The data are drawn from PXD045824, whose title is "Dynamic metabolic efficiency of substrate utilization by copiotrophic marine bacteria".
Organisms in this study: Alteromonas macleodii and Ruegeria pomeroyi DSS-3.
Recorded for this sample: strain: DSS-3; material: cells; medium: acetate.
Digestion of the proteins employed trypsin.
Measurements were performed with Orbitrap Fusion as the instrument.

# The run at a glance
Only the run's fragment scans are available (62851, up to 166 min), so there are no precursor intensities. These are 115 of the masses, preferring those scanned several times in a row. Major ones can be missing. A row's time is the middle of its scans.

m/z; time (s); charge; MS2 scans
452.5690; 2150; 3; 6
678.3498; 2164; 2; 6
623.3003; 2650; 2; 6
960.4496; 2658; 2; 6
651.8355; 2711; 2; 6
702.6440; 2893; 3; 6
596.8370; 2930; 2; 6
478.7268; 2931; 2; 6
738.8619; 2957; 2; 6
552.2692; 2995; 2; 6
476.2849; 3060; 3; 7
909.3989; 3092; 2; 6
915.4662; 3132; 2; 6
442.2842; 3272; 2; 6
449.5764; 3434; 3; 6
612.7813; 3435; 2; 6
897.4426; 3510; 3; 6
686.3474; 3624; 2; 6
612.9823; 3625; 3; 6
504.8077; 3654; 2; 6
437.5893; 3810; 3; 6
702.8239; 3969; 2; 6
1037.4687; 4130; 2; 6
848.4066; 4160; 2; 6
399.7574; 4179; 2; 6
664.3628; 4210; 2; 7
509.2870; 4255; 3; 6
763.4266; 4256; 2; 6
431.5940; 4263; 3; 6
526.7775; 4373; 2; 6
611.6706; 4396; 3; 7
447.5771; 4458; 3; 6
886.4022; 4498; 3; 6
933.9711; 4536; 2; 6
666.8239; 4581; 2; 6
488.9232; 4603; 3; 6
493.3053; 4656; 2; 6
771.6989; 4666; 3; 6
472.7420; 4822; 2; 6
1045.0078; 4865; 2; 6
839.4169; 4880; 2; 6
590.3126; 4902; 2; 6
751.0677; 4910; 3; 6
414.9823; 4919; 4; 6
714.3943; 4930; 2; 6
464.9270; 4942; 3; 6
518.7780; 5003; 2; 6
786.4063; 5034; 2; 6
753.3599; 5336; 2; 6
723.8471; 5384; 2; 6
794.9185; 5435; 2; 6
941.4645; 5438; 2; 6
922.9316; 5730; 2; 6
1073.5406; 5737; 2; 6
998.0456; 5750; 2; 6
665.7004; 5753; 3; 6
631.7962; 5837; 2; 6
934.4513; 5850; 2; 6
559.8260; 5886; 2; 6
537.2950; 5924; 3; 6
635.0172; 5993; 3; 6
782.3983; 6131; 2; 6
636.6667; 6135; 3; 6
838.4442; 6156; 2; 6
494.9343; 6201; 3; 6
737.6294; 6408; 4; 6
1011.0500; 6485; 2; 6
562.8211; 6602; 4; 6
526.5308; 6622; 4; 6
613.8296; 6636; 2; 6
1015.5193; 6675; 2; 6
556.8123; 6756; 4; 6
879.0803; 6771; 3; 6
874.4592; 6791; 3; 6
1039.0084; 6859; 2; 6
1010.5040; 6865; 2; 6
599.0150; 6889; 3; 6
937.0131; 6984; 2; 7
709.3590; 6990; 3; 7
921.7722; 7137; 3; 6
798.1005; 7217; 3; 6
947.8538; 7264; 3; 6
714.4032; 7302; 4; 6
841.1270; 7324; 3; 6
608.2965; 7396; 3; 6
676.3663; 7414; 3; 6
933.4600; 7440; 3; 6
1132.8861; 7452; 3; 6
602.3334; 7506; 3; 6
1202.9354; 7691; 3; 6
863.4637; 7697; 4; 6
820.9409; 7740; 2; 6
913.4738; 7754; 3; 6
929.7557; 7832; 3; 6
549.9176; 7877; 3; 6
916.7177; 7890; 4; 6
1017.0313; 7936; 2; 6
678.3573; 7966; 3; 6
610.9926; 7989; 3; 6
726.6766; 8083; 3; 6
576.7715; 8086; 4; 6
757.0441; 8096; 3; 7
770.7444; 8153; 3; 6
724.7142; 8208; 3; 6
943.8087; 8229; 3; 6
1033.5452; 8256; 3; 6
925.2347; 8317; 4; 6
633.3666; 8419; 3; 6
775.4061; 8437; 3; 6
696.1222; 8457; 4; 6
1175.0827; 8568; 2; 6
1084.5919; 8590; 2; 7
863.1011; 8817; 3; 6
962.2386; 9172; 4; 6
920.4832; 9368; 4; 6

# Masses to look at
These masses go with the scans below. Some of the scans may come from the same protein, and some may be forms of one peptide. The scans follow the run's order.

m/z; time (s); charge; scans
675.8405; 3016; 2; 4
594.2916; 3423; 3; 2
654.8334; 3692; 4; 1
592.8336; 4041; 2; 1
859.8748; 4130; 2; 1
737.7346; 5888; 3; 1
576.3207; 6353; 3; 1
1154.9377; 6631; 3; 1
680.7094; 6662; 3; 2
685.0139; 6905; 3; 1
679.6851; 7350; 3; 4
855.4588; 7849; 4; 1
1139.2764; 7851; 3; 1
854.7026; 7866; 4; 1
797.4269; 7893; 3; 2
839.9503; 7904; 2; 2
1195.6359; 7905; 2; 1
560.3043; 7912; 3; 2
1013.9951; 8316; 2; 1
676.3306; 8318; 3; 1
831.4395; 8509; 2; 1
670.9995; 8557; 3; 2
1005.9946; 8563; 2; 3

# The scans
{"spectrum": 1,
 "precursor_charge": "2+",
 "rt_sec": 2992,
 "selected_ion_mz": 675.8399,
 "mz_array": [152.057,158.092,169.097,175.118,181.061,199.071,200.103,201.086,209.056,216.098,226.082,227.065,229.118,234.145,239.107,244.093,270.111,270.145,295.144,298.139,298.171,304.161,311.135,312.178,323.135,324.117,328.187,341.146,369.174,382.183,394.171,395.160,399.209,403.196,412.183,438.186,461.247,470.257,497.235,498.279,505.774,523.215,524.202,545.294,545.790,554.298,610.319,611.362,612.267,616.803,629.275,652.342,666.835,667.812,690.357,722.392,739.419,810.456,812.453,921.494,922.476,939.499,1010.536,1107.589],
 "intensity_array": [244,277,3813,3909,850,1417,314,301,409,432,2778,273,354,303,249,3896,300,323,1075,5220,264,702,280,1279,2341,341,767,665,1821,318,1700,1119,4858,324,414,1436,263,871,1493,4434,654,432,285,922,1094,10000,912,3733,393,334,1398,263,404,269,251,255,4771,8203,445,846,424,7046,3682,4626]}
Rank 1: ENPAEAQIVSHR - 99%
Fragment assignments:
m/z 554.298: y10++
m/z 810.456: y7
m/z 939.499: y8
m/z 298.139: internal-PAE
m/z 399.209: y3
m/z 739.419: y6
m/z 1107.589: y10
m/z 498.279: y4
m/z 175.118: y1
m/z 244.093: b2
m/z 169.097: internal-PA
m/z 611.362: y5
m/z 1010.536: y9
m/z 226.082: b2-H2O
m/z 323.135: b3-H2O
m/z 369.174: internal-PAEA
m/z 394.171: b4-H2O
m/z 497.235: internal-PAEAQ
m/z 312.178: y2
m/z 395.160: b4-NH3
m/z 545.790: y10-NH3++
m/z 545.294: y10-H2O++
m/z 610.319: internal-PAEAQI
m/z 470.257: y8++
m/z 921.494: y8-H2O
m/z 341.146: b3
m/z 505.774: y9++
m/z 216.098: a2
m/z 523.215: b5-H2O
m/z 922.476: y8-NH3
m/z 412.183: b4
m/z 666.835: prec-H2O++
m/z 612.267: b6
m/z 324.117: b3-NH3
m/z 382.183: y3-NH3
m/z 200.103: internal-AQ
m/z 201.086: internal-AE
m/z 524.202: b5-NH3
m/z 158.092: y1-NH3
m/z 227.065: b2-NH3
m/z 461.247: y8-H2O++
m/z 722.392: y6-NH3

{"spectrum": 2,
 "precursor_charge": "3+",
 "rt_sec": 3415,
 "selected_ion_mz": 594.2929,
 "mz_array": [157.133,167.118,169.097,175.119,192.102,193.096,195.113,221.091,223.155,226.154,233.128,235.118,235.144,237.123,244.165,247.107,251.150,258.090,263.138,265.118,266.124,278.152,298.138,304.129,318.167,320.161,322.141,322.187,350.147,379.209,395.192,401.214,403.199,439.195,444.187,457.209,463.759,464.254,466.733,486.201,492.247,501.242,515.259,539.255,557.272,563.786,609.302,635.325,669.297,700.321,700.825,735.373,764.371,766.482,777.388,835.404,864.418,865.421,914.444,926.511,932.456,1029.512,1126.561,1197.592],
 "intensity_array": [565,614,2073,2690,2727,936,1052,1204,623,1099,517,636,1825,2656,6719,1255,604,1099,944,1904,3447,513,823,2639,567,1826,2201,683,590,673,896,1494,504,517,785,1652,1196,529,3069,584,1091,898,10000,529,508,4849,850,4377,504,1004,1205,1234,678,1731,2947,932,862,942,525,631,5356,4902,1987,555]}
Rank 1: YTGYVAPPPAEPHPER - 99%
Fragment assignments:
m/z 515.259: y9++
m/z 932.456: y8
m/z 1029.512: y9
m/z 563.786: y10++
m/z 635.325: y5
m/z 466.733: y8++
m/z 175.119: y1
m/z 237.123: a2
m/z 304.129: b3-H2O
m/z 322.141: b3
m/z 169.097: internal-AP
m/z 1126.561: y10
m/z 265.118: b2
m/z 320.161: internal-GYV
m/z 235.144: internal-YV-CO
m/z 401.214: y3
m/z 247.107: b2-H2O
m/z 221.091: internal-GY
m/z 492.247: internal-PPPAE
m/z 195.113: internal-PP
m/z 263.138: internal-YV
m/z 193.096: internal-GY-CO
m/z 835.404: y7
m/z 395.192: internal-PPAE
m/z 298.138: internal-PAE
m/z 764.371: y6
m/z 235.118: internal-PH
m/z 167.118: internal-PP-CO
m/z 318.167: y5++
m/z 1197.592: y11
m/z 914.444: y8-H2O
Probably co-isolated: AGHLPC(cam)VEHPAAYAER (3+), giving b3 266.124, b4 379.209, y5 609.302, y7 777.388

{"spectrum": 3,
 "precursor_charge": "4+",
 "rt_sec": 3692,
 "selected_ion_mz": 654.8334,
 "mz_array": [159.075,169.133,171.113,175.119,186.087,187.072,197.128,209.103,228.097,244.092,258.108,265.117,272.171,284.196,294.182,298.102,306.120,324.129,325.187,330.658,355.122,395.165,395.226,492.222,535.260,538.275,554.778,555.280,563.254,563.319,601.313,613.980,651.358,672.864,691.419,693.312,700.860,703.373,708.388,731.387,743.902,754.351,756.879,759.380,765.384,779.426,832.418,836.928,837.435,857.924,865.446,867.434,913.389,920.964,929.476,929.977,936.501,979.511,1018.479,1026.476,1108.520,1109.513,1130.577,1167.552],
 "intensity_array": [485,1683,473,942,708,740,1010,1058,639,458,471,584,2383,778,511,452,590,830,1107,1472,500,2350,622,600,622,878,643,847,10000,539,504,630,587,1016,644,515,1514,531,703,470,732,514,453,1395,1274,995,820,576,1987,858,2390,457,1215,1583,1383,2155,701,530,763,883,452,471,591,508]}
Rank 1: HADAPAPVQGDAAAPLRGDDKPATFK - 99%
Fragment assignments:
m/z 563.254: b6
m/z 865.446: y17++
m/z 395.165: b4
m/z 929.977: y18++ 13C
m/z 169.133: internal-PV-CO
m/z 920.964: y18-NH3++
m/z 330.658: b7++
m/z 759.380: b8
m/z 929.476: y18++
m/z 325.187: internal-PVQ
m/z 209.103: b2
m/z 672.864: y12++
m/z 197.128: internal-PV
m/z 779.426: y15++
m/z 324.129: b3
m/z 187.072: internal-AD
m/z 743.902: y14++
m/z 186.087: internal-QG
m/z 708.388: y13++
m/z 691.419: y6
m/z 535.260: a6
m/z 395.226: y3
m/z 492.222: b5
m/z 306.120: b3-H2O
m/z 836.928: y16++
m/z 563.319: y5
m/z 294.182: y2
m/z 159.075: internal-AD-CO
m/z 258.108: internal-ADA
m/z 731.387: a8
m/z 244.092: internal-GDA
Probably co-isolated: GSTGQEGAAAGHVWLHEPR (3+), giving y1 175.119, y2 272.171, y4 538.275, y5 651.358, y6 837.435, y7 936.501, y9 1130.577

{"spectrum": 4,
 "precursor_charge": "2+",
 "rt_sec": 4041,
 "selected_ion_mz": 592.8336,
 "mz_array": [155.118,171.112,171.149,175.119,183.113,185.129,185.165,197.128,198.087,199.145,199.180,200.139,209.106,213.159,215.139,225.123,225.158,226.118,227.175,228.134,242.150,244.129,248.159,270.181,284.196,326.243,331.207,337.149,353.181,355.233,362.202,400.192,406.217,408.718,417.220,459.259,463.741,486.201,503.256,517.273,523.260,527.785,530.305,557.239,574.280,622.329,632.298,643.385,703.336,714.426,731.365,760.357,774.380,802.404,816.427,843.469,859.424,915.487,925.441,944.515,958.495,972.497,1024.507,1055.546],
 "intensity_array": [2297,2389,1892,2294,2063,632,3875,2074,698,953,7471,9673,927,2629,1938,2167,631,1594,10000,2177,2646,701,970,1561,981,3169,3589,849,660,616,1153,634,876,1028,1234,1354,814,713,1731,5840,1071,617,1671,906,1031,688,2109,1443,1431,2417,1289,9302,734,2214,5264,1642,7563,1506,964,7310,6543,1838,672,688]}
Rank 1: IIVVGAEGDVGR - 99%
Fragment assignments:
m/z 227.175: b2
m/z 760.357: y8
m/z 859.424: y9
m/z 199.180: a2
m/z 958.495: y10
m/z 331.207: y3
m/z 326.243: b3
m/z 175.119: y1
m/z 228.134: internal-VGA
m/z 632.298: y6
m/z 503.256: y5
m/z 703.336: y7
Probably co-isolated: LQTEALLNQR (2+), giving b2 242.150, y3 417.220, y4 530.305, y5 643.385, y6 714.426, y7 843.469, y8 944.515

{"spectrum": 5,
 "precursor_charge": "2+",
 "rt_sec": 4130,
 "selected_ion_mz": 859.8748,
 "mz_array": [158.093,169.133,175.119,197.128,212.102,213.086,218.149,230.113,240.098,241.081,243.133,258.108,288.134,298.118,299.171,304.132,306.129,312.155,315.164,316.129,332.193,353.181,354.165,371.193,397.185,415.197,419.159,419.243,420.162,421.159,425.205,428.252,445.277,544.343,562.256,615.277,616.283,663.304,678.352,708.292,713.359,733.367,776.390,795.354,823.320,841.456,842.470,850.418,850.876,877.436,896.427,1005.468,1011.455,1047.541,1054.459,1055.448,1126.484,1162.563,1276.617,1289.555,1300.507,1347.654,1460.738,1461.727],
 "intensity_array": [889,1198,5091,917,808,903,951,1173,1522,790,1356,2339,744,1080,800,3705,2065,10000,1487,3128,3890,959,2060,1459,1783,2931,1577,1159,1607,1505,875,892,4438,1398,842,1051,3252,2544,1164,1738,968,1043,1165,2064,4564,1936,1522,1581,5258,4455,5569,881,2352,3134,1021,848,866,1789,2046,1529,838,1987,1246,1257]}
Rank 1: ESGRYDDYGQEMLR - 99%
Fragment assignments:
m/z 896.427: y7
m/z 850.876: prec-H2O++
m/z 175.119: y1
m/z 823.320: b7
m/z 1011.455: y8
m/z 795.354: y13++
m/z 708.292: b6
m/z 1289.555: y10
m/z 419.243: y3
m/z 733.367: y6
m/z 158.093: y1-NH3
m/z 1126.484: y9
m/z 1300.507: b11
Probably co-isolated: QELANDGITITNTGDR (2+), giving b2 258.108, b3 371.193, y5 562.256, y6 663.304, y7 776.390, y8 877.436, y10 1047.541, y11 1162.563, y12 1276.617, y13 1347.654, y14 1460.738

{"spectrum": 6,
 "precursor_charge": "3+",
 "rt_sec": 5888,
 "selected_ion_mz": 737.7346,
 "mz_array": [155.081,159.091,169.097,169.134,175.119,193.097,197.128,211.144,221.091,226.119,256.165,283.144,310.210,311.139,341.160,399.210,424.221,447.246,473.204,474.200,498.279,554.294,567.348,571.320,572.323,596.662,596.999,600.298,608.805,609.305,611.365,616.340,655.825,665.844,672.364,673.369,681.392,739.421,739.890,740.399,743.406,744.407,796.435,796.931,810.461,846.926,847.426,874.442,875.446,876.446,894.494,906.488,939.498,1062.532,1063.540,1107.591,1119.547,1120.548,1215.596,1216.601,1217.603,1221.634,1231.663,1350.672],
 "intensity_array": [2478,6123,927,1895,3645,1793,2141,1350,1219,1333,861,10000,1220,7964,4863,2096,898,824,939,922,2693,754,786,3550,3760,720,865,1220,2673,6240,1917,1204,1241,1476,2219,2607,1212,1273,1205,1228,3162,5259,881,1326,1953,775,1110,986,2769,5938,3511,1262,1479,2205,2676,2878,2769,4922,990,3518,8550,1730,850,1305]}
Relative to scan 1, this peptide measures about 860.52 Da heavier. Shared peaks include scan 1's y3, y4, y5, y6, y7, y8, y10 and y10++.
Rank 1: YFLPVLKENPAEAQIVSHR - 99%
Fragment assignments:
m/z 283.144: a2
m/z 311.139: b2
m/z 175.119: y1
m/z 894.494: y16++
m/z 1107.591: y10
m/z 498.279: y4
m/z 399.210: y3
m/z 810.461: y7
m/z 611.365: y5
m/z 1221.634: y11
m/z 939.498: y8
m/z 796.931: y14++ 13C
m/z 1350.672: y12
m/z 739.421: y6
m/z 310.210: internal-LPV
m/z 681.392: internal-PVLKEN
m/z 739.890: y13++
m/z 424.221: b3
m/z 796.435: y14++
m/z 596.999: y16+++ 13C
m/z 567.348: internal-PVLKE
m/z 554.294: y10++
m/z 596.662: y16+++

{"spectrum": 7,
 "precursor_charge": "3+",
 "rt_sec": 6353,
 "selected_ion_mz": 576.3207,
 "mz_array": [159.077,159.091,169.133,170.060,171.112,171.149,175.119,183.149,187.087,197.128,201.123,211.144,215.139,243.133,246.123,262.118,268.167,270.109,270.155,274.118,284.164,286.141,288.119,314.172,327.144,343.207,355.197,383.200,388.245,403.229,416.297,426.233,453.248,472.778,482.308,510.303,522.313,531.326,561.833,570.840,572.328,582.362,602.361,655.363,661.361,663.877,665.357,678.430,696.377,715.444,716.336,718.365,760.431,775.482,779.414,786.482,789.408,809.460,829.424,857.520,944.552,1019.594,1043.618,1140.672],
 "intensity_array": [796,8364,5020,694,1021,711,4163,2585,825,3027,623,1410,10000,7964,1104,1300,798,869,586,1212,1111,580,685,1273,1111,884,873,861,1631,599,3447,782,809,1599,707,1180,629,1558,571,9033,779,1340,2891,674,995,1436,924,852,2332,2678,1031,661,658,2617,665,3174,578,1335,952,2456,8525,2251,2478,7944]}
Rank 1: LEASWPVSAALADKLR - 99%
Fragment assignments:
m/z 215.139: a2
m/z 570.840: y11++
m/z 944.552: y9
m/z 159.091: imm. W
m/z 243.133: b2
m/z 1140.672: y11
m/z 169.133: internal-PV-CO
m/z 175.119: y1
m/z 416.297: y3
m/z 786.482: y7
m/z 197.128: internal-PV
m/z 602.361: y5
m/z 715.444: y6
m/z 1043.618: y10
m/z 857.520: y8
m/z 472.778: y9++
m/z 531.326: y4
m/z 663.877: y12++
m/z 314.172: b3
m/z 274.118: internal-SW
m/z 246.123: internal-SW-CO
m/z 355.197: internal-PVSA
m/z 270.109: internal-EAS-H2O
m/z 159.077: internal-AS
m/z 426.233: internal-PVSAA
m/z 288.119: internal-EAS
m/z 655.363: y12-NH3++
m/z 522.313: y10++
m/z 561.833: y11-H2O++
Probably co-isolated: MGGGDKGLLPLGGQPLLGHVIDR (4+), giving y3 403.229, y6 696.377, b8 716.336, y7 809.460, b9 829.424, y9 1019.594

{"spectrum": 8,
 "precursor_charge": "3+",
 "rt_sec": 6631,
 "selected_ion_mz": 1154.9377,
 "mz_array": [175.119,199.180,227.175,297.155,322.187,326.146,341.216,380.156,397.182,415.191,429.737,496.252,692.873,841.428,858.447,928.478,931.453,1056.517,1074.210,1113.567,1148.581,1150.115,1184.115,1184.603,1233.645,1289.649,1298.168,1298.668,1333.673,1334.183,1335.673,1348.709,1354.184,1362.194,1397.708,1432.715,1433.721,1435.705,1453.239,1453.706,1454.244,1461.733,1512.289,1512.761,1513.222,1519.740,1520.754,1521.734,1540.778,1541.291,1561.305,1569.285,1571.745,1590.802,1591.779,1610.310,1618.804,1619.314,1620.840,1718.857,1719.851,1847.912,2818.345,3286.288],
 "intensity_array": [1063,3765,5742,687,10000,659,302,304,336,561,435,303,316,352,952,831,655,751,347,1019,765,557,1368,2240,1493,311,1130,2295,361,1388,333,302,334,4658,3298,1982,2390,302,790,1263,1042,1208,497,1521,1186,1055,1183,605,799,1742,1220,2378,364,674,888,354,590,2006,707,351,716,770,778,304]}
Rank 1: LLVGGTQAGAEVAALQEQASNAPVTVEPARPDFR - 90%
Fragment assignments:
m/z 322.187: y2
m/z 227.175: b2
m/z 1362.194: y26++
m/z 199.180: a2
m/z 1397.708: y27++
m/z 1569.285: y31++
m/z 1298.668: y24++ 13C
m/z 1619.314: y32++ 13C
m/z 1541.291: y30++ 13C
m/z 1233.645: y23++
m/z 1184.115: y22++
m/z 1461.733: y28++
m/z 1298.168: y24++
m/z 175.119: y1
m/z 858.447: y7
m/z 1540.778: y30++
m/z 1453.239: y28-NH3++
m/z 1148.581: y21++
m/z 1056.517: y19++
m/z 1618.804: y32++
m/z 1512.289: y29++
m/z 429.737: y7++
m/z 1333.673: y25++
m/z 1610.310: y32-NH3++
m/z 841.428: y7-NH3
m/z 1289.649: y24-NH3++

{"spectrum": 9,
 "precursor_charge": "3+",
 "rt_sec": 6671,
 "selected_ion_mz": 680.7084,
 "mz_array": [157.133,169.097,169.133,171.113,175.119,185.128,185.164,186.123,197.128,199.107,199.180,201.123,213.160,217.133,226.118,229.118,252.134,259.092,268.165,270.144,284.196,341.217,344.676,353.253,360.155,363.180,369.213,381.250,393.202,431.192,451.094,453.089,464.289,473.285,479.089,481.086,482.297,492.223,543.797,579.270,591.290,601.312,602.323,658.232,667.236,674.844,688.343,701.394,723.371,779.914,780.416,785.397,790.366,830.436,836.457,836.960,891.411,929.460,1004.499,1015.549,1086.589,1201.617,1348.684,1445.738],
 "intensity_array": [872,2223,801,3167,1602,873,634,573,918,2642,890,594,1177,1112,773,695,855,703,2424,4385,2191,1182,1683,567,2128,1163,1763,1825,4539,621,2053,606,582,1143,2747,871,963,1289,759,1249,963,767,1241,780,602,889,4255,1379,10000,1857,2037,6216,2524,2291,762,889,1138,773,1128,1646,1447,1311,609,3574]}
Rank 1: TPAVLIPFDAGKEVEQGLR - 99%
Fragment assignments:
m/z 723.371: y13++
m/z 270.144: b3
m/z 1445.738: y13
m/z 171.113: a2
m/z 199.107: b2
m/z 268.165: internal-PAV
m/z 830.436: y7
m/z 169.097: internal-PA
m/z 284.196: internal-AVL
m/z 360.155: internal-PFD
m/z 780.416: y14++ 13C
m/z 779.914: y14++
m/z 381.250: internal-PAVL
m/z 369.213: b4
m/z 1015.549: y9
m/z 175.119: y1
m/z 1086.589: y10
m/z 701.394: y6
m/z 1201.617: y11
m/z 602.323: y5
m/z 341.217: a4
m/z 213.160: internal-VL
m/z 473.285: y4
m/z 482.297: b5
m/z 674.844: y12++
m/z 836.960: y15++ 13C
m/z 252.134: b3-H2O
m/z 601.312: y11++
m/z 836.457: y15++
m/z 543.797: y10++
m/z 229.118: internal-EV
m/z 185.164: internal-VL-CO
m/z 431.192: internal-PFDA
m/z 1348.684: y12
m/z 201.123: internal-EV-CO
m/z 464.289: b5-H2O
m/z 186.123: internal-GK

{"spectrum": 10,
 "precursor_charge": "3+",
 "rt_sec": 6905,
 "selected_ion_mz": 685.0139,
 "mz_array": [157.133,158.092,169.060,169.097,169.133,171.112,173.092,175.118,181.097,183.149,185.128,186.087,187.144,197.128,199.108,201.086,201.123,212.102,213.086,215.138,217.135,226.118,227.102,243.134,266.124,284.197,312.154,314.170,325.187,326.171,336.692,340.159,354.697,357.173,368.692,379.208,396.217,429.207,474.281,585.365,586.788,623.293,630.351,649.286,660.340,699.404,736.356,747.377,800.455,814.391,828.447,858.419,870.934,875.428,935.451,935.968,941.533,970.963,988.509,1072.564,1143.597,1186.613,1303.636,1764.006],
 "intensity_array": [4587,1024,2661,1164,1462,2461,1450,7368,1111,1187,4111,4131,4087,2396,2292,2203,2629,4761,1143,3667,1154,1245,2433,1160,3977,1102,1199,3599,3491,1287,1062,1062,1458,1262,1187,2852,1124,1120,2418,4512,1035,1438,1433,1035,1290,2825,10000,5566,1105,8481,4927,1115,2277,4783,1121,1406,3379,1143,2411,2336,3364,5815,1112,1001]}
Rank 1: AGHIPM(ox)LMPTLQSADLWR - 98%
Fragment assignments:
m/z 175.118: y1
m/z 1186.613: y10
m/z 747.377: y6
m/z 875.428: y7
m/z 266.124: b3
m/z 379.208: b4
m/z 474.281: y3
m/z 988.509: y8
m/z 623.293: b6
m/z 660.340: y5
m/z 312.154: b6++
m/z 368.692: b7++
m/z 858.419: y7-NH3
m/z 158.092: y1-NH3
Probably co-isolated: GQTAAPNLC(cam)AMLENPEVLK (3+), giving b2 186.087, b5 429.207, y6 699.404, y7 828.447, y9 1072.564, y10 1143.597, y11 1303.636

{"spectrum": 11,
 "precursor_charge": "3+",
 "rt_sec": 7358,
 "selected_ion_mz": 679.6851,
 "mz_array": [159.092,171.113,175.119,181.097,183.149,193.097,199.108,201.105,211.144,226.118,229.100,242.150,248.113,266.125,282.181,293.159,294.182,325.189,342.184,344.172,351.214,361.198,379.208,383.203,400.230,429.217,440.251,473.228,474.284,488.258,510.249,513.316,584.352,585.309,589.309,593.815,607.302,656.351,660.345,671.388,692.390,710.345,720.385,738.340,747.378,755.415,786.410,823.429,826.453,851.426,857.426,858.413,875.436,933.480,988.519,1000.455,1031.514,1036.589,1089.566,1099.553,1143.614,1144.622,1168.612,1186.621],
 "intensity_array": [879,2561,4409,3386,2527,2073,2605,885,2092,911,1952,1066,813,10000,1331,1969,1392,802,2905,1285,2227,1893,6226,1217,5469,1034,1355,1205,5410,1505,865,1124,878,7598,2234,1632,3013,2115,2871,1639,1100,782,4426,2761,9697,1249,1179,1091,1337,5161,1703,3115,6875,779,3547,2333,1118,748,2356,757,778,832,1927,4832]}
Relative to scan 10, this peptide measures about 15.99 Da lighter. Shared peaks include scan 10's b4, y1, y3, y5, y6, y7, y8 and y10. Shifted by that mass: that scan's b6 to 607.302.
Rank 1: AGHIPMLMPTLQSADLWR - 99%
Fragment assignments:
m/z 266.125: b3
m/z 747.378: y6
m/z 875.436: y7
m/z 379.208: b4
m/z 474.284: y3
m/z 851.426: b8
m/z 1186.621: y10
m/z 720.385: b7
m/z 175.119: y1
m/z 988.519: y8
m/z 181.097: internal-PT-H2O
m/z 858.413: y7-NH3
m/z 607.302: b6
m/z 342.184: internal-IPM
m/z 660.345: y5
m/z 199.108: internal-PT
m/z 171.113: internal-PT-CO
m/z 183.149: internal-IP-CO
m/z 1089.566: y9
m/z 589.309: y4
m/z 351.214: a4
m/z 211.144: internal-IP
m/z 229.100: internal-PM
m/z 1168.612: y10-H2O
m/z 361.198: y2
m/z 857.426: y7-H2O
m/z 593.815: y10++
m/z 440.251: internal-PTLQ
m/z 344.172: y2-NH3
m/z 473.228: internal-PMLM
m/z 1031.514: b10-H2O
m/z 692.390: a7
m/z 823.429: a8
m/z 242.150: internal-LQ
m/z 429.217: y7-H2O++
m/z 201.105: internal-PM-CO
m/z 159.092: imm. W
m/z 248.113: b3-H2O

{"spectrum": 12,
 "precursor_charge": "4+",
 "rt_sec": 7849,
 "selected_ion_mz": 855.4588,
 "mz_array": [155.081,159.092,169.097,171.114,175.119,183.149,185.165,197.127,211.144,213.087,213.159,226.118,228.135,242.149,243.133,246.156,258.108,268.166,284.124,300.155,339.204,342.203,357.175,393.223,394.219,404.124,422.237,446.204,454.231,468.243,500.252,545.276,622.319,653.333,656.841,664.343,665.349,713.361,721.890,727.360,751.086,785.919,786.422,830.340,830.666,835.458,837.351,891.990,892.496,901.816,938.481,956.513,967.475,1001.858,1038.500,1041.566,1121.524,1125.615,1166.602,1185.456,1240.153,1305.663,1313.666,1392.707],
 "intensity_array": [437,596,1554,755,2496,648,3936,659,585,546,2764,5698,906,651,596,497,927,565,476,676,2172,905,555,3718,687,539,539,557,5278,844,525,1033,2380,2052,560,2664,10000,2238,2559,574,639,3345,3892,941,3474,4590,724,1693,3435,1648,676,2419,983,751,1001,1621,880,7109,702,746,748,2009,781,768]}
Rank 1: LVSGGMPAPQLDPAGLELVQLPPLRSDGVDFAR via the M+3 peak - 99%
Fragment assignments:
m/z 665.349: y12++
m/z 1125.615: y21++
m/z 226.118: internal-PQ
m/z 454.231: internal-PQLD
m/z 835.458: y15++
m/z 185.165: a2
m/z 786.422: y14++ 13C
m/z 393.223: y3
m/z 892.496: y16++ 13C
m/z 785.919: y14++
m/z 213.159: b2
m/z 664.343: y6
m/z 721.890: y13++
m/z 175.119: y1
m/z 956.513: y17++
m/z 622.319: internal-PAPQLD
m/z 713.361: b8
m/z 339.204: b4-H2O
m/z 891.990: y16++
m/z 901.816: y25+++
m/z 1041.566: y19++
m/z 169.097: internal-PA
m/z 545.276: b6
m/z 228.135: internal-VQ
m/z 342.203: internal-ELV
m/z 468.243: internal-PAGLE
m/z 171.114: internal-GL
m/z 1166.602: b12
m/z 300.155: internal-GLE
m/z 938.481: b10
m/z 242.149: internal-QL
m/z 183.149: internal-LP-CO
m/z 243.133: internal-LE
m/z 211.144: internal-LP
m/z 656.841: y12-NH3++
m/z 357.175: internal-QLD
m/z 213.087: internal-DP
m/z 246.156: y2
m/z 284.124: internal-DPA

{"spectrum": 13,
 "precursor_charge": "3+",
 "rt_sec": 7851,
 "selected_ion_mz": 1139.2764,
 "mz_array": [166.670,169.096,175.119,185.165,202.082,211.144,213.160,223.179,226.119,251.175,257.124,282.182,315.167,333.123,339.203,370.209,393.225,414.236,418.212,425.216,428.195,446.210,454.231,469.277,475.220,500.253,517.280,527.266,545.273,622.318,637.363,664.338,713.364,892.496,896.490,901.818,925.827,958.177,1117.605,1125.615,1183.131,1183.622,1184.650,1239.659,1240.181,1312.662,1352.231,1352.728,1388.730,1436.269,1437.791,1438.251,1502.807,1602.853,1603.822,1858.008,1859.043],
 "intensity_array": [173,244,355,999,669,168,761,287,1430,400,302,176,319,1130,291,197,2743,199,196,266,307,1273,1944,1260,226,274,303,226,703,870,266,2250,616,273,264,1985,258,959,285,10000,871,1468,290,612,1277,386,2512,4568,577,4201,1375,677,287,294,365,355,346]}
Rank 1: LVSGGMPAPQLDPAGLELVQLPPLRSDGVDFAR - 90%
Fragment assignments:
m/z 1125.615: y21++
m/z 1352.728: y25++ 13C
m/z 1436.269: y27++
m/z 393.225: y3
m/z 1352.231: y25++
m/z 664.338: y6
m/z 454.231: internal-PQLD
m/z 226.119: internal-PQ
m/z 333.123: internal-SGGM
m/z 185.165: a2
m/z 1183.131: y22++
m/z 622.318: internal-PAPQLD
m/z 213.160: b2
m/z 545.273: b6
m/z 202.082: internal-SGG
m/z 713.364: b8
m/z 1239.659: y23++
m/z 1312.662: y12-NH3
m/z 175.119: y1
m/z 517.280: a6
m/z 339.203: b4-H2O
m/z 169.096: internal-PA
m/z 527.266: b6-H2O
m/z 414.236: b5
m/z 282.182: b3-H2O
m/z 211.144: internal-LP

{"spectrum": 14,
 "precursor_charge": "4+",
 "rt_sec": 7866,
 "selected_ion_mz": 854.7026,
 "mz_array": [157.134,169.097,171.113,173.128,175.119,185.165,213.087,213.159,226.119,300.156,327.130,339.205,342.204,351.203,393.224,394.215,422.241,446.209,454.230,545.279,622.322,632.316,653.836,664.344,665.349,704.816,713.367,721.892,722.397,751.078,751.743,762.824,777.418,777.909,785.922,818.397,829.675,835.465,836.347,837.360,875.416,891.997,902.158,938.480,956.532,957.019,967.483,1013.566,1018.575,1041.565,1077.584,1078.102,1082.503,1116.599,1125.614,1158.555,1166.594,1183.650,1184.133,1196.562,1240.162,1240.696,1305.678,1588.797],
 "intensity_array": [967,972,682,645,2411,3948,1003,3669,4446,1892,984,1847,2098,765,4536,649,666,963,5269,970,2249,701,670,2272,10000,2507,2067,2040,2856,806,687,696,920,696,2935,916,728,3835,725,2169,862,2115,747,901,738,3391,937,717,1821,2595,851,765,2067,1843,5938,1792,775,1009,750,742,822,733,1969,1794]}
Same neutral mass as scan 13, in a different charge state and at about the same time. The peaks in common include that scan's b2, b6, b8, y1, y3, y6 and y21++.
Rank 1: LVSGGMPAPQLDPAGLELVQLPPLRSDGVDFAR - 90%
Fragment assignments:
m/z 665.349: y12++
m/z 1125.614: y21++
m/z 454.230: internal-PQLD
m/z 393.224: y3
m/z 226.119: internal-PQ
m/z 185.165: a2
m/z 835.465: y15++
m/z 213.159: b2
m/z 785.922: y14++
m/z 722.397: y13++ 13C
m/z 1041.565: y19++
m/z 175.119: y1
m/z 664.344: y6
m/z 622.322: internal-PAPQLD
m/z 891.997: y16++
m/z 342.204: internal-ELV
m/z 713.367: b8
m/z 721.892: y13++
m/z 300.156: internal-GLE
m/z 339.205: b4-H2O
m/z 1116.599: y21-H2O++
m/z 213.087: internal-DP
m/z 169.097: internal-PA
m/z 545.279: b6
m/z 777.418: y14-NH3++
m/z 938.480: b10
m/z 1166.594: b12
m/z 956.532: y17++
m/z 171.113: internal-GL

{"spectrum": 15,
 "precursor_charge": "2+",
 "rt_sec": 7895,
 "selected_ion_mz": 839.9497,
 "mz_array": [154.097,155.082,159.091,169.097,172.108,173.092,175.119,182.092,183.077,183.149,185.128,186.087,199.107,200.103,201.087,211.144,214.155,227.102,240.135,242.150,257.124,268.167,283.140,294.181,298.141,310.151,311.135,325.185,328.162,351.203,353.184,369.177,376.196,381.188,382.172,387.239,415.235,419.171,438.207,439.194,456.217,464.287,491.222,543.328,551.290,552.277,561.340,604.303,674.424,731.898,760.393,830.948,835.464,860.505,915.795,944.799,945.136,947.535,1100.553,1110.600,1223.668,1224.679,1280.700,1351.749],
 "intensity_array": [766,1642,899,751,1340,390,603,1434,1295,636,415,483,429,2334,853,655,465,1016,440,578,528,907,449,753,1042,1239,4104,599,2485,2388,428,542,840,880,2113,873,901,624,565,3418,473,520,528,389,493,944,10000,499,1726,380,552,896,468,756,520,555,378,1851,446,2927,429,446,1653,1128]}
Rank 1: QAQAGIYSWLPLGFK - 99%
Fragment assignments:
m/z 561.340: y5
m/z 311.135: b3-NH3
m/z 439.194: b5-NH3
m/z 1110.600: y9
m/z 328.162: b3
m/z 351.203: y3
m/z 200.103: b2
m/z 382.172: b4-NH3
m/z 947.535: y8
m/z 674.424: y6
m/z 1280.700: y11
m/z 182.092: b2-H2O
m/z 172.108: a2
m/z 183.077: b2-NH3
m/z 310.151: b3-H2O
m/z 1351.749: y12
m/z 552.277: b6-NH3
m/z 268.167: internal-PLG
m/z 415.235: internal-PLGF
m/z 159.091: imm. W
m/z 830.948: prec-H2O++
m/z 381.188: b4-H2O
m/z 860.505: y7
m/z 294.181: y2
m/z 211.144: internal-LP
m/z 183.149: internal-LP-CO
m/z 242.150: internal-AGI
m/z 438.207: b5-H2O
m/z 257.124: internal-QAG
m/z 464.287: y4
m/z 551.290: b6-H2O
m/z 456.217: b5
m/z 1100.553: b10-H2O

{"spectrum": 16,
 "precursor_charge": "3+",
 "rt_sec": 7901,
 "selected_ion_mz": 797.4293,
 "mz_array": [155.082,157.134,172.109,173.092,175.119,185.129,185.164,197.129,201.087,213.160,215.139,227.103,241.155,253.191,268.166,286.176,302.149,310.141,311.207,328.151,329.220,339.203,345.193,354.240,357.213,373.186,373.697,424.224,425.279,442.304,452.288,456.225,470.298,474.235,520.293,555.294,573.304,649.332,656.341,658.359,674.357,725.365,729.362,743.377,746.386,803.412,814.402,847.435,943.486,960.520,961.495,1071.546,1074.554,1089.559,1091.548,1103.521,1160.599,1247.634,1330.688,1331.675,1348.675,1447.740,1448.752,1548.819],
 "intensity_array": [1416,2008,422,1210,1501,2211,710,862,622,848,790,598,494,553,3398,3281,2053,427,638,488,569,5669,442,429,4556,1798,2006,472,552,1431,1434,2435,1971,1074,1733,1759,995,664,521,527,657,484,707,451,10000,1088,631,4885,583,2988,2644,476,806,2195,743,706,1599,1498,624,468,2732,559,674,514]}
Rank 1: ALTALPGFATVTSAELTPETLMR - 99%
Fragment assignments:
m/z 746.386: y6
m/z 339.203: b4-H2O
m/z 847.435: y7
m/z 357.213: b4
m/z 268.166: b3-H2O
m/z 286.176: b3
m/z 960.520: y8
m/z 1348.675: y12
m/z 185.129: b2
m/z 1089.559: y9
m/z 302.149: internal-PGF
m/z 157.134: a2
m/z 373.697: y6++
m/z 470.298: b5
m/z 373.186: internal-PGFA
m/z 520.293: y4
m/z 1160.599: y10
m/z 175.119: y1
m/z 1247.634: y11
m/z 452.288: b5-H2O
m/z 442.304: a5
m/z 155.082: internal-PG
m/z 173.092: internal-TA
m/z 474.235: internal-PGFAT
m/z 573.304: internal-PGFATV
m/z 197.129: internal-LT-H2O
m/z 215.139: internal-LT
m/z 729.362: y6-NH3
m/z 1448.752: y13 13C
m/z 649.332: y5
m/z 201.087: internal-AE
m/z 227.103: internal-PE
m/z 943.486: y8-NH3
m/z 329.220: a4
m/z 1447.740: y13
m/z 328.151: internal-TPE
m/z 1071.546: y9-H2O
m/z 424.224: y7++
m/z 310.141: internal-TPE-H2O

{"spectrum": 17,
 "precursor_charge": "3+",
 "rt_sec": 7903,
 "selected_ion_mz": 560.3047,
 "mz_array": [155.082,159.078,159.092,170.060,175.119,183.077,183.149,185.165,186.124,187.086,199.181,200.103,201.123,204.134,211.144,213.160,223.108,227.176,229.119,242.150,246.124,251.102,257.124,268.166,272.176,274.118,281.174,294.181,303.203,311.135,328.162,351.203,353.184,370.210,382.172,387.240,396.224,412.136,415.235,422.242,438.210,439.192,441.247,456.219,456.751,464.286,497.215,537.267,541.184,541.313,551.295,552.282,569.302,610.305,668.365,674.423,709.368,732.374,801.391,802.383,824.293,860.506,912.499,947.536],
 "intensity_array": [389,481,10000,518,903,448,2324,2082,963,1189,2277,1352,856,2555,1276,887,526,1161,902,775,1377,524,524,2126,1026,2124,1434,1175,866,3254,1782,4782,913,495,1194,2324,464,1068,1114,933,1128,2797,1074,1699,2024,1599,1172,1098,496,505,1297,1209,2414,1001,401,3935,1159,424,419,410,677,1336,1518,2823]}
The same neutral mass as scan 15, in a different charge state and at about the same time. Shared peaks include scan 15's b3, b5, y2, y3, y4, y6, y7 and y8.
Rank 1: QAQAGIYSWLPLGFK - 99%
Fragment assignments:
m/z 159.092: imm. W
m/z 351.203: y3
m/z 674.423: y6
m/z 311.135: b3-NH3
m/z 947.536: y8
m/z 439.192: b5-NH3
m/z 569.302: b6
m/z 183.149: internal-LP-CO
m/z 268.166: internal-PLG
m/z 274.118: internal-SW
m/z 328.162: b3
m/z 456.219: b5
m/z 464.286: y4
m/z 281.174: y5++
m/z 246.124: internal-SW-CO
m/z 200.103: b2
m/z 860.506: y7
m/z 551.295: b6-H2O
m/z 211.144: internal-LP
m/z 552.282: b6-NH3
m/z 382.172: b4-NH3
m/z 294.181: y2
m/z 438.210: b5-H2O
m/z 415.235: internal-PLGF
m/z 422.242: y7-NH3++
m/z 242.150: internal-AGI
m/z 223.108: internal-YS-CO
m/z 257.124: internal-QAG
m/z 251.102: internal-YS
m/z 541.313: a6
m/z 370.210: internal-QAGI
m/z 183.077: b2-NH3
m/z 732.374: b7
m/z 801.391: b8-H2O
m/z 802.383: b8-NH3

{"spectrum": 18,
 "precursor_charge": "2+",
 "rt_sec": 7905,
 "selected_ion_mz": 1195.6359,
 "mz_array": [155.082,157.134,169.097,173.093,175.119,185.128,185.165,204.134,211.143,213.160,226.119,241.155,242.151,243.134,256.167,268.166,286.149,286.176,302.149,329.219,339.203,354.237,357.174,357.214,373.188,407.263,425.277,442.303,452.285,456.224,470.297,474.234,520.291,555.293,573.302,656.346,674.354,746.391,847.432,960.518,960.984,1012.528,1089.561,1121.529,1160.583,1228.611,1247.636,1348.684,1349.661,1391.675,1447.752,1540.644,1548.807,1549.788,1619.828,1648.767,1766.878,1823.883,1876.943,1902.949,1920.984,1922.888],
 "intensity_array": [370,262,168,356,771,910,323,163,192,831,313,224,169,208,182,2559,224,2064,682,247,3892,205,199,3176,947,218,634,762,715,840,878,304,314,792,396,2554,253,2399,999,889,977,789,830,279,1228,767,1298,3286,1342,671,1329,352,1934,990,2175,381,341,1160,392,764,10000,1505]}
Same neutral mass as scan 16, in a different charge state and at about the same time. Shared peaks include that scan's y6, y7, y8, y9, y10, y11, y12 and y13.
Rank 1: ALTALPGFATVTSAELTPETLMR - 99%
Fragment assignments:
m/z 1920.984: y18
m/z 339.203: b4-H2O
m/z 1348.684: y12
m/z 357.214: b4
m/z 268.166: b3-H2O
m/z 746.391: y6
m/z 1619.828: y15
m/z 286.176: b3
m/z 1548.807: y14
m/z 1447.752: y13
m/z 1247.636: y11
m/z 1160.583: y10
m/z 847.432: y7
m/z 960.984: y18++
m/z 373.188: internal-PGFA
m/z 185.128: b2
m/z 960.518: y8
m/z 470.297: b5
m/z 1089.561: y9
m/z 175.119: y1
m/z 1902.949: y18-H2O
m/z 442.303: a5
m/z 452.285: b5-H2O
m/z 302.149: internal-PGF
m/z 573.302: internal-PGFATV
m/z 155.082: internal-PG
m/z 173.093: internal-TA
m/z 1766.878: y16
m/z 520.291: y4
m/z 474.234: internal-PGFAT
m/z 157.134: a2
m/z 329.219: a4
m/z 243.134: internal-EL
m/z 211.143: internal-LP

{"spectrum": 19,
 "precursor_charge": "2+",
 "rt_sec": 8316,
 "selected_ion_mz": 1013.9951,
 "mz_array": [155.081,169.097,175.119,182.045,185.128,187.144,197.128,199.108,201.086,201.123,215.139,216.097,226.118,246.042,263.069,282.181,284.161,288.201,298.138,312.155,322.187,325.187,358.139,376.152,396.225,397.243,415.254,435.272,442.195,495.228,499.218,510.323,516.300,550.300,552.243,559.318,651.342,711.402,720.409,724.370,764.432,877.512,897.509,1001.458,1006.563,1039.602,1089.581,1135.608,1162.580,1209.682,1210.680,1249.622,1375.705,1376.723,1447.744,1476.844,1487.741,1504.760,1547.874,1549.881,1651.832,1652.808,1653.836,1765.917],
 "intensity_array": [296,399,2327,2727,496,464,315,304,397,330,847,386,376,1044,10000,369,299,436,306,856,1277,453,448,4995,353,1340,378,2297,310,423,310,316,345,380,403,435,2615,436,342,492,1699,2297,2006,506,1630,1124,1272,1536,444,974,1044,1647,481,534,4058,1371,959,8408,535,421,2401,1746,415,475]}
Rank 1: DM(ox)LFGPTNEELITDIFR - 99%
Fragment assignments:
m/z 263.069: b2
m/z 1504.760: y13
m/z 376.152: b3
m/z 1447.744: y12
m/z 651.342: y5
m/z 1651.832: y14
m/z 175.119: y1
m/z 435.272: y3
m/z 877.512: y7
m/z 764.432: y6
m/z 1006.563: y8
m/z 1135.608: y9
m/z 322.187: y2
m/z 1487.741: y13-NH3
m/z 312.155: b3-CH4SO
m/z 215.139: internal-IT
m/z 724.370: y12++
m/z 187.144: internal-IT-CO
m/z 358.139: b3-H2O
m/z 216.097: internal-TN
m/z 550.300: y4
m/z 197.128: internal-IT-H2O
m/z 442.195: internal-PTNE
m/z 199.108: internal-PT
m/z 155.081: internal-GP

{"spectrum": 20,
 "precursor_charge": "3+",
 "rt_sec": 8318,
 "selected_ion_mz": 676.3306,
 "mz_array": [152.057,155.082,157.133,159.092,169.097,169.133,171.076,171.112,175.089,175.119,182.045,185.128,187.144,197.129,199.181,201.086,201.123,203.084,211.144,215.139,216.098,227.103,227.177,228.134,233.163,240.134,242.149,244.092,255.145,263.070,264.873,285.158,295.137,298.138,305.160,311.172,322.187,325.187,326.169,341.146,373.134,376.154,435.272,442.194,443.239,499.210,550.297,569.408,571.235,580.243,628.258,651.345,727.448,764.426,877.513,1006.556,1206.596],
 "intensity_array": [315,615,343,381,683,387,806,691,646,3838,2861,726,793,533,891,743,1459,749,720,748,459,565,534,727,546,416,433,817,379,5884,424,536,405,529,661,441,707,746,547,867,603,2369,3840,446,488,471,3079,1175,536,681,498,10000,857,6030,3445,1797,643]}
Same neutral mass as scan 19, at another charge and at about the same time. Shared peaks include that scan's y1, y2, y3, y4, y5, y6, y7 and y8.
Rank 1: DM(ox)LFGPTNEELITDIFR - 99%
Fragment assignments:
m/z 651.345: y5
m/z 764.426: y6
m/z 263.070: b2
m/z 435.272: y3
m/z 175.119: y1
m/z 877.513: y7
m/z 550.297: y4
m/z 376.154: b3
m/z 1006.556: y8
m/z 199.181: internal-LI-CO
m/z 244.092: internal-NE
m/z 187.144: internal-IT-CO
m/z 215.139: internal-IT
m/z 322.187: y2
m/z 580.243: b5
m/z 305.160: y2-NH3
m/z 155.082: internal-GP
m/z 373.134: internal-NEE
m/z 571.235: internal-PTNEE
m/z 227.177: internal-LI
m/z 197.129: internal-IT-H2O
m/z 216.098: internal-TN
m/z 442.194: internal-PTNE

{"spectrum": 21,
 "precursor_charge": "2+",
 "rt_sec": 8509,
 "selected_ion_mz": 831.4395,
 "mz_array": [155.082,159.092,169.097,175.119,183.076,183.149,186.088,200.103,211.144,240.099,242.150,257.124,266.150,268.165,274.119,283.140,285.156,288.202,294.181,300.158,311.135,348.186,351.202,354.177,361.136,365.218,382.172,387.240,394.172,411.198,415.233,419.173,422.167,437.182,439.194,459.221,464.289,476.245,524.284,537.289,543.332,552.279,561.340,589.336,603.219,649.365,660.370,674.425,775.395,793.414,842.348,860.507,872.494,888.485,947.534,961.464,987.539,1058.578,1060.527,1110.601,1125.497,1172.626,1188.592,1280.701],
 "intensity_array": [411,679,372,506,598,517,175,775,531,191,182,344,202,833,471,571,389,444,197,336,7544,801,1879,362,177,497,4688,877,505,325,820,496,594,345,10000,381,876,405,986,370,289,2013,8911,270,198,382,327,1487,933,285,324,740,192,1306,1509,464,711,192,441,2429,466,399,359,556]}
Against scan 15, this peptide measures about 17.02 Da lighter. The peaks in common include scan 15's y3, y4, y5, y6, y7, y8, y9 and y11. Shifted by that mass: scan 15's b2 to 183.076, b3 to 311.135, b5 to 439.194.
Rank 1: (pyro)-QAQAGIYSWLPLGFK - 99%
Fragment assignments:
m/z 439.194: b5
m/z 561.340: y5
m/z 311.135: b3
m/z 382.172: b4
m/z 1110.601: y9
m/z 552.279: b6
m/z 351.202: y3
m/z 947.534: y8
m/z 674.425: y6
m/z 524.284: a6
m/z 464.289: y4
m/z 268.165: internal-PLG
m/z 415.233: internal-PLGF
m/z 200.103: internal-AQ
m/z 860.507: y7
m/z 159.092: imm. W
m/z 183.076: b2
m/z 422.167: b5-NH3
m/z 283.140: a3
m/z 1280.701: y11
m/z 211.144: internal-LP
m/z 183.149: internal-LP-CO
m/z 419.173: internal-YSW-H2O
m/z 274.119: internal-SW
m/z 155.082: a2
m/z 354.177: a4
m/z 437.182: internal-YSW
m/z 257.124: internal-QAG
m/z 411.198: a5
m/z 294.181: y2
m/z 242.150: internal-AGI
Probably co-isolated: GC(cam)GEAGAIGSPPAVVNAVIDALQSGGK (3+), giving y4 348.186, y5 476.245, b7 603.219, y7 660.370, y8 775.395, y11 1058.578, b13 1125.497, y12 1172.626

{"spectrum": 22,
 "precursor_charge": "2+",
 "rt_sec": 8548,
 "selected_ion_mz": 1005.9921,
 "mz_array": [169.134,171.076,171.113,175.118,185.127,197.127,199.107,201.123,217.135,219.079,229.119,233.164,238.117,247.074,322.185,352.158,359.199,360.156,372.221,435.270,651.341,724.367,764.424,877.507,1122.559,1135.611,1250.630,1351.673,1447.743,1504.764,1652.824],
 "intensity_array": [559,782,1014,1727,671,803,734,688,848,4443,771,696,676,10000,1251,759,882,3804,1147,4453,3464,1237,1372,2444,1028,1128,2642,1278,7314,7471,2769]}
Relative to scan 20, this peptide measures about 16.00 Da lighter. Shared peaks include scan 20's y1, y2, y3, y5, y6 and y7. Shifted by that mass: that scan's b2 to 247.074, b3 to 360.156.
Rank 1: DMLFGPTNEELITDIFR - 99%
Fragment assignments:
m/z 247.074: b2
m/z 1504.764: y13
m/z 1447.743: y12
m/z 435.270: y3
m/z 219.079: a2
m/z 360.156: b3
m/z 651.341: y5
m/z 877.507: y7
m/z 175.118: y1
m/z 764.424: y6
m/z 322.185: y2
m/z 724.367: y12++
m/z 1135.611: y9
m/z 171.113: internal-PT-CO
m/z 199.107: internal-PT

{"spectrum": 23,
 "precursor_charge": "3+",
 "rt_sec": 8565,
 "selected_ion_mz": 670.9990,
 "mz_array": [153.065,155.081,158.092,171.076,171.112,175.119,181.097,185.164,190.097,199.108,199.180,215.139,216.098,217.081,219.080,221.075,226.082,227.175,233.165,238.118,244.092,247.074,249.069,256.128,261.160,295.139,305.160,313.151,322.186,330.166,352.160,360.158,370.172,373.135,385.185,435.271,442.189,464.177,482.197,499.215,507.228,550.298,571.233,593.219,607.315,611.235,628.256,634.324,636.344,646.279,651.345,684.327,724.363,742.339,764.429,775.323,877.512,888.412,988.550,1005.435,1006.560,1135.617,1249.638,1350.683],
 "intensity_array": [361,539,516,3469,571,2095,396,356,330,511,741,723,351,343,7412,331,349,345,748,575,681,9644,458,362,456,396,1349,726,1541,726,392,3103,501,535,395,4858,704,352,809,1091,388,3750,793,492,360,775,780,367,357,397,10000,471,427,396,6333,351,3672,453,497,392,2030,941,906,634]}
Same neutral mass as scan 22, at another charge and at about the same time. The peaks in common include scan 22's b2, b3, y1, y2, y3, y5, y6 and y7.
Rank 1: DMLFGPTNEELITDIFR - 99%
Fragment assignments:
m/z 651.345: y5
m/z 247.074: b2
m/z 219.080: a2
m/z 764.429: y6
m/z 435.271: y3
m/z 550.298: y4
m/z 877.512: y7
m/z 360.158: b3
m/z 175.119: y1
m/z 1006.560: y8
m/z 322.186: y2
m/z 305.160: y2-NH3
m/z 1249.638: y10
m/z 571.233: internal-PTNEE
m/z 233.165: internal-LF-CO
m/z 199.180: internal-LI-CO
m/z 313.151: internal-PTN
m/z 330.166: internal-ITD
m/z 215.139: internal-IT
m/z 442.189: internal-PTNE
m/z 244.092: internal-NE
m/z 1350.683: y11
m/z 238.118: internal-GPT-H2O
m/z 171.112: internal-PT-CO
m/z 155.081: internal-GP
m/z 373.135: internal-NEE
m/z 158.092: y1-NH3
m/z 199.108: internal-PT
m/z 370.172: internal-GPTN
m/z 988.550: y8-H2O
m/z 261.160: internal-LF
m/z 181.097: internal-PT-H2O
m/z 295.139: internal-PTN-H2O
m/z 1005.435: b9
m/z 507.228: b4
m/z 634.324: y5-NH3
m/z 256.128: internal-GPT
m/z 216.098: internal-TN
m/z 226.082: internal-NE-H2O
m/z 227.175: internal-LI
m/z 217.081: internal-TD

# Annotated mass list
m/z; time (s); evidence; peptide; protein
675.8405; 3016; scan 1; ENPAEAQIVSHR; proS
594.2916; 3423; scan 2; YTGYVAPPPAEPHPER; Glycosyl transferase family 28 C-terminal domain-containing protein (Q5LVZ3)
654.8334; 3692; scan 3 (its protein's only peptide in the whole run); HADAPAPVQGDAAAPLRGDDKPATFK; ccoQ-1 (rests on one peptide)
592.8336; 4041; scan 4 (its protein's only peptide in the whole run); IIVVGAEGDVGR; Short chain dehydrogenase (Q5LMI9) (rests on one peptide)
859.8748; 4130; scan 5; ESGRYDDYGQEMLR; proS
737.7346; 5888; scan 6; YFLPVLKENPAEAQIVSHR; proS
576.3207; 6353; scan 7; LEASWPVSAALADKLR; Glycosyl transferase family 28 C-terminal domain-containing protein (Q5LVZ3)
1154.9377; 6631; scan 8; LLVGGTQAGAEVAALQEQASNAPVTVEPARPDFR; Glycosyl transferase family 28 C-terminal domain-containing protein (Q5LVZ3)
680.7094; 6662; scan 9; TPAVLIPFDAGKEVEQGLR; Glycosyl transferase family 28 C-terminal domain-containing protein (Q5LVZ3)
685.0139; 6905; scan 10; AGHIPM(ox)LMPTLQSADLWR; proS
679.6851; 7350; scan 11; AGHIPMLMPTLQSADLWR; proS
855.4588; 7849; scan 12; LVSGGMPAPQLDPAGLELVQLPPLRSDGVDFAR via the M+3 peak; Glycosyl transferase family 28 C-terminal domain-containing protein (Q5LVZ3)
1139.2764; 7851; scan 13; LVSGGMPAPQLDPAGLELVQLPPLRSDGVDFAR; Glycosyl transferase family 28 C-terminal domain-containing protein (Q5LVZ3)
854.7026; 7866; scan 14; LVSGGMPAPQLDPAGLELVQLPPLRSDGVDFAR; Glycosyl transferase family 28 C-terminal domain-containing protein (Q5LVZ3)
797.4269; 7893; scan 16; ALTALPGFATVTSAELTPETLMR; Glycosyl transferase family 28 C-terminal domain-containing protein (Q5LVZ3)
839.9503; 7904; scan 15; QAQAGIYSWLPLGFK; proS
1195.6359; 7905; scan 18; ALTALPGFATVTSAELTPETLMR; Glycosyl transferase family 28 C-terminal domain-containing protein (Q5LVZ3)
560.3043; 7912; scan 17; QAQAGIYSWLPLGFK; proS
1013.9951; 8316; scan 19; DM(ox)LFGPTNEELITDIFR; proS
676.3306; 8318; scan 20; DM(ox)LFGPTNEELITDIFR; proS
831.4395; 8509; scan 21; (pyro)-QAQAGIYSWLPLGFK; proS
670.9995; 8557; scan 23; DMLFGPTNEELITDIFR; proS
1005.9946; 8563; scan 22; DMLFGPTNEELITDIFR; proS

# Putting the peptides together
- Scans 1, 5, 6, 10, 11, 15, 17, 19, 20, 21, 22 and 23: 6 peptides of Proline--tRNA ligase (proS, Q5LUD3). These scans cover residues 6-24, 34-48, 64-95 and 103-119 of its 464 residues.
- Scans 2, 7, 8, 9, 12, 13, 14, 16 and 18: 6 peptides of Glycosyl transferase family 28 C-terminal domain-containing protein (SPO0551, Q5LVZ3). These scans cover residues 35-67, 174-205, 242-275, 301-319 and 322-344 of its 379 residues.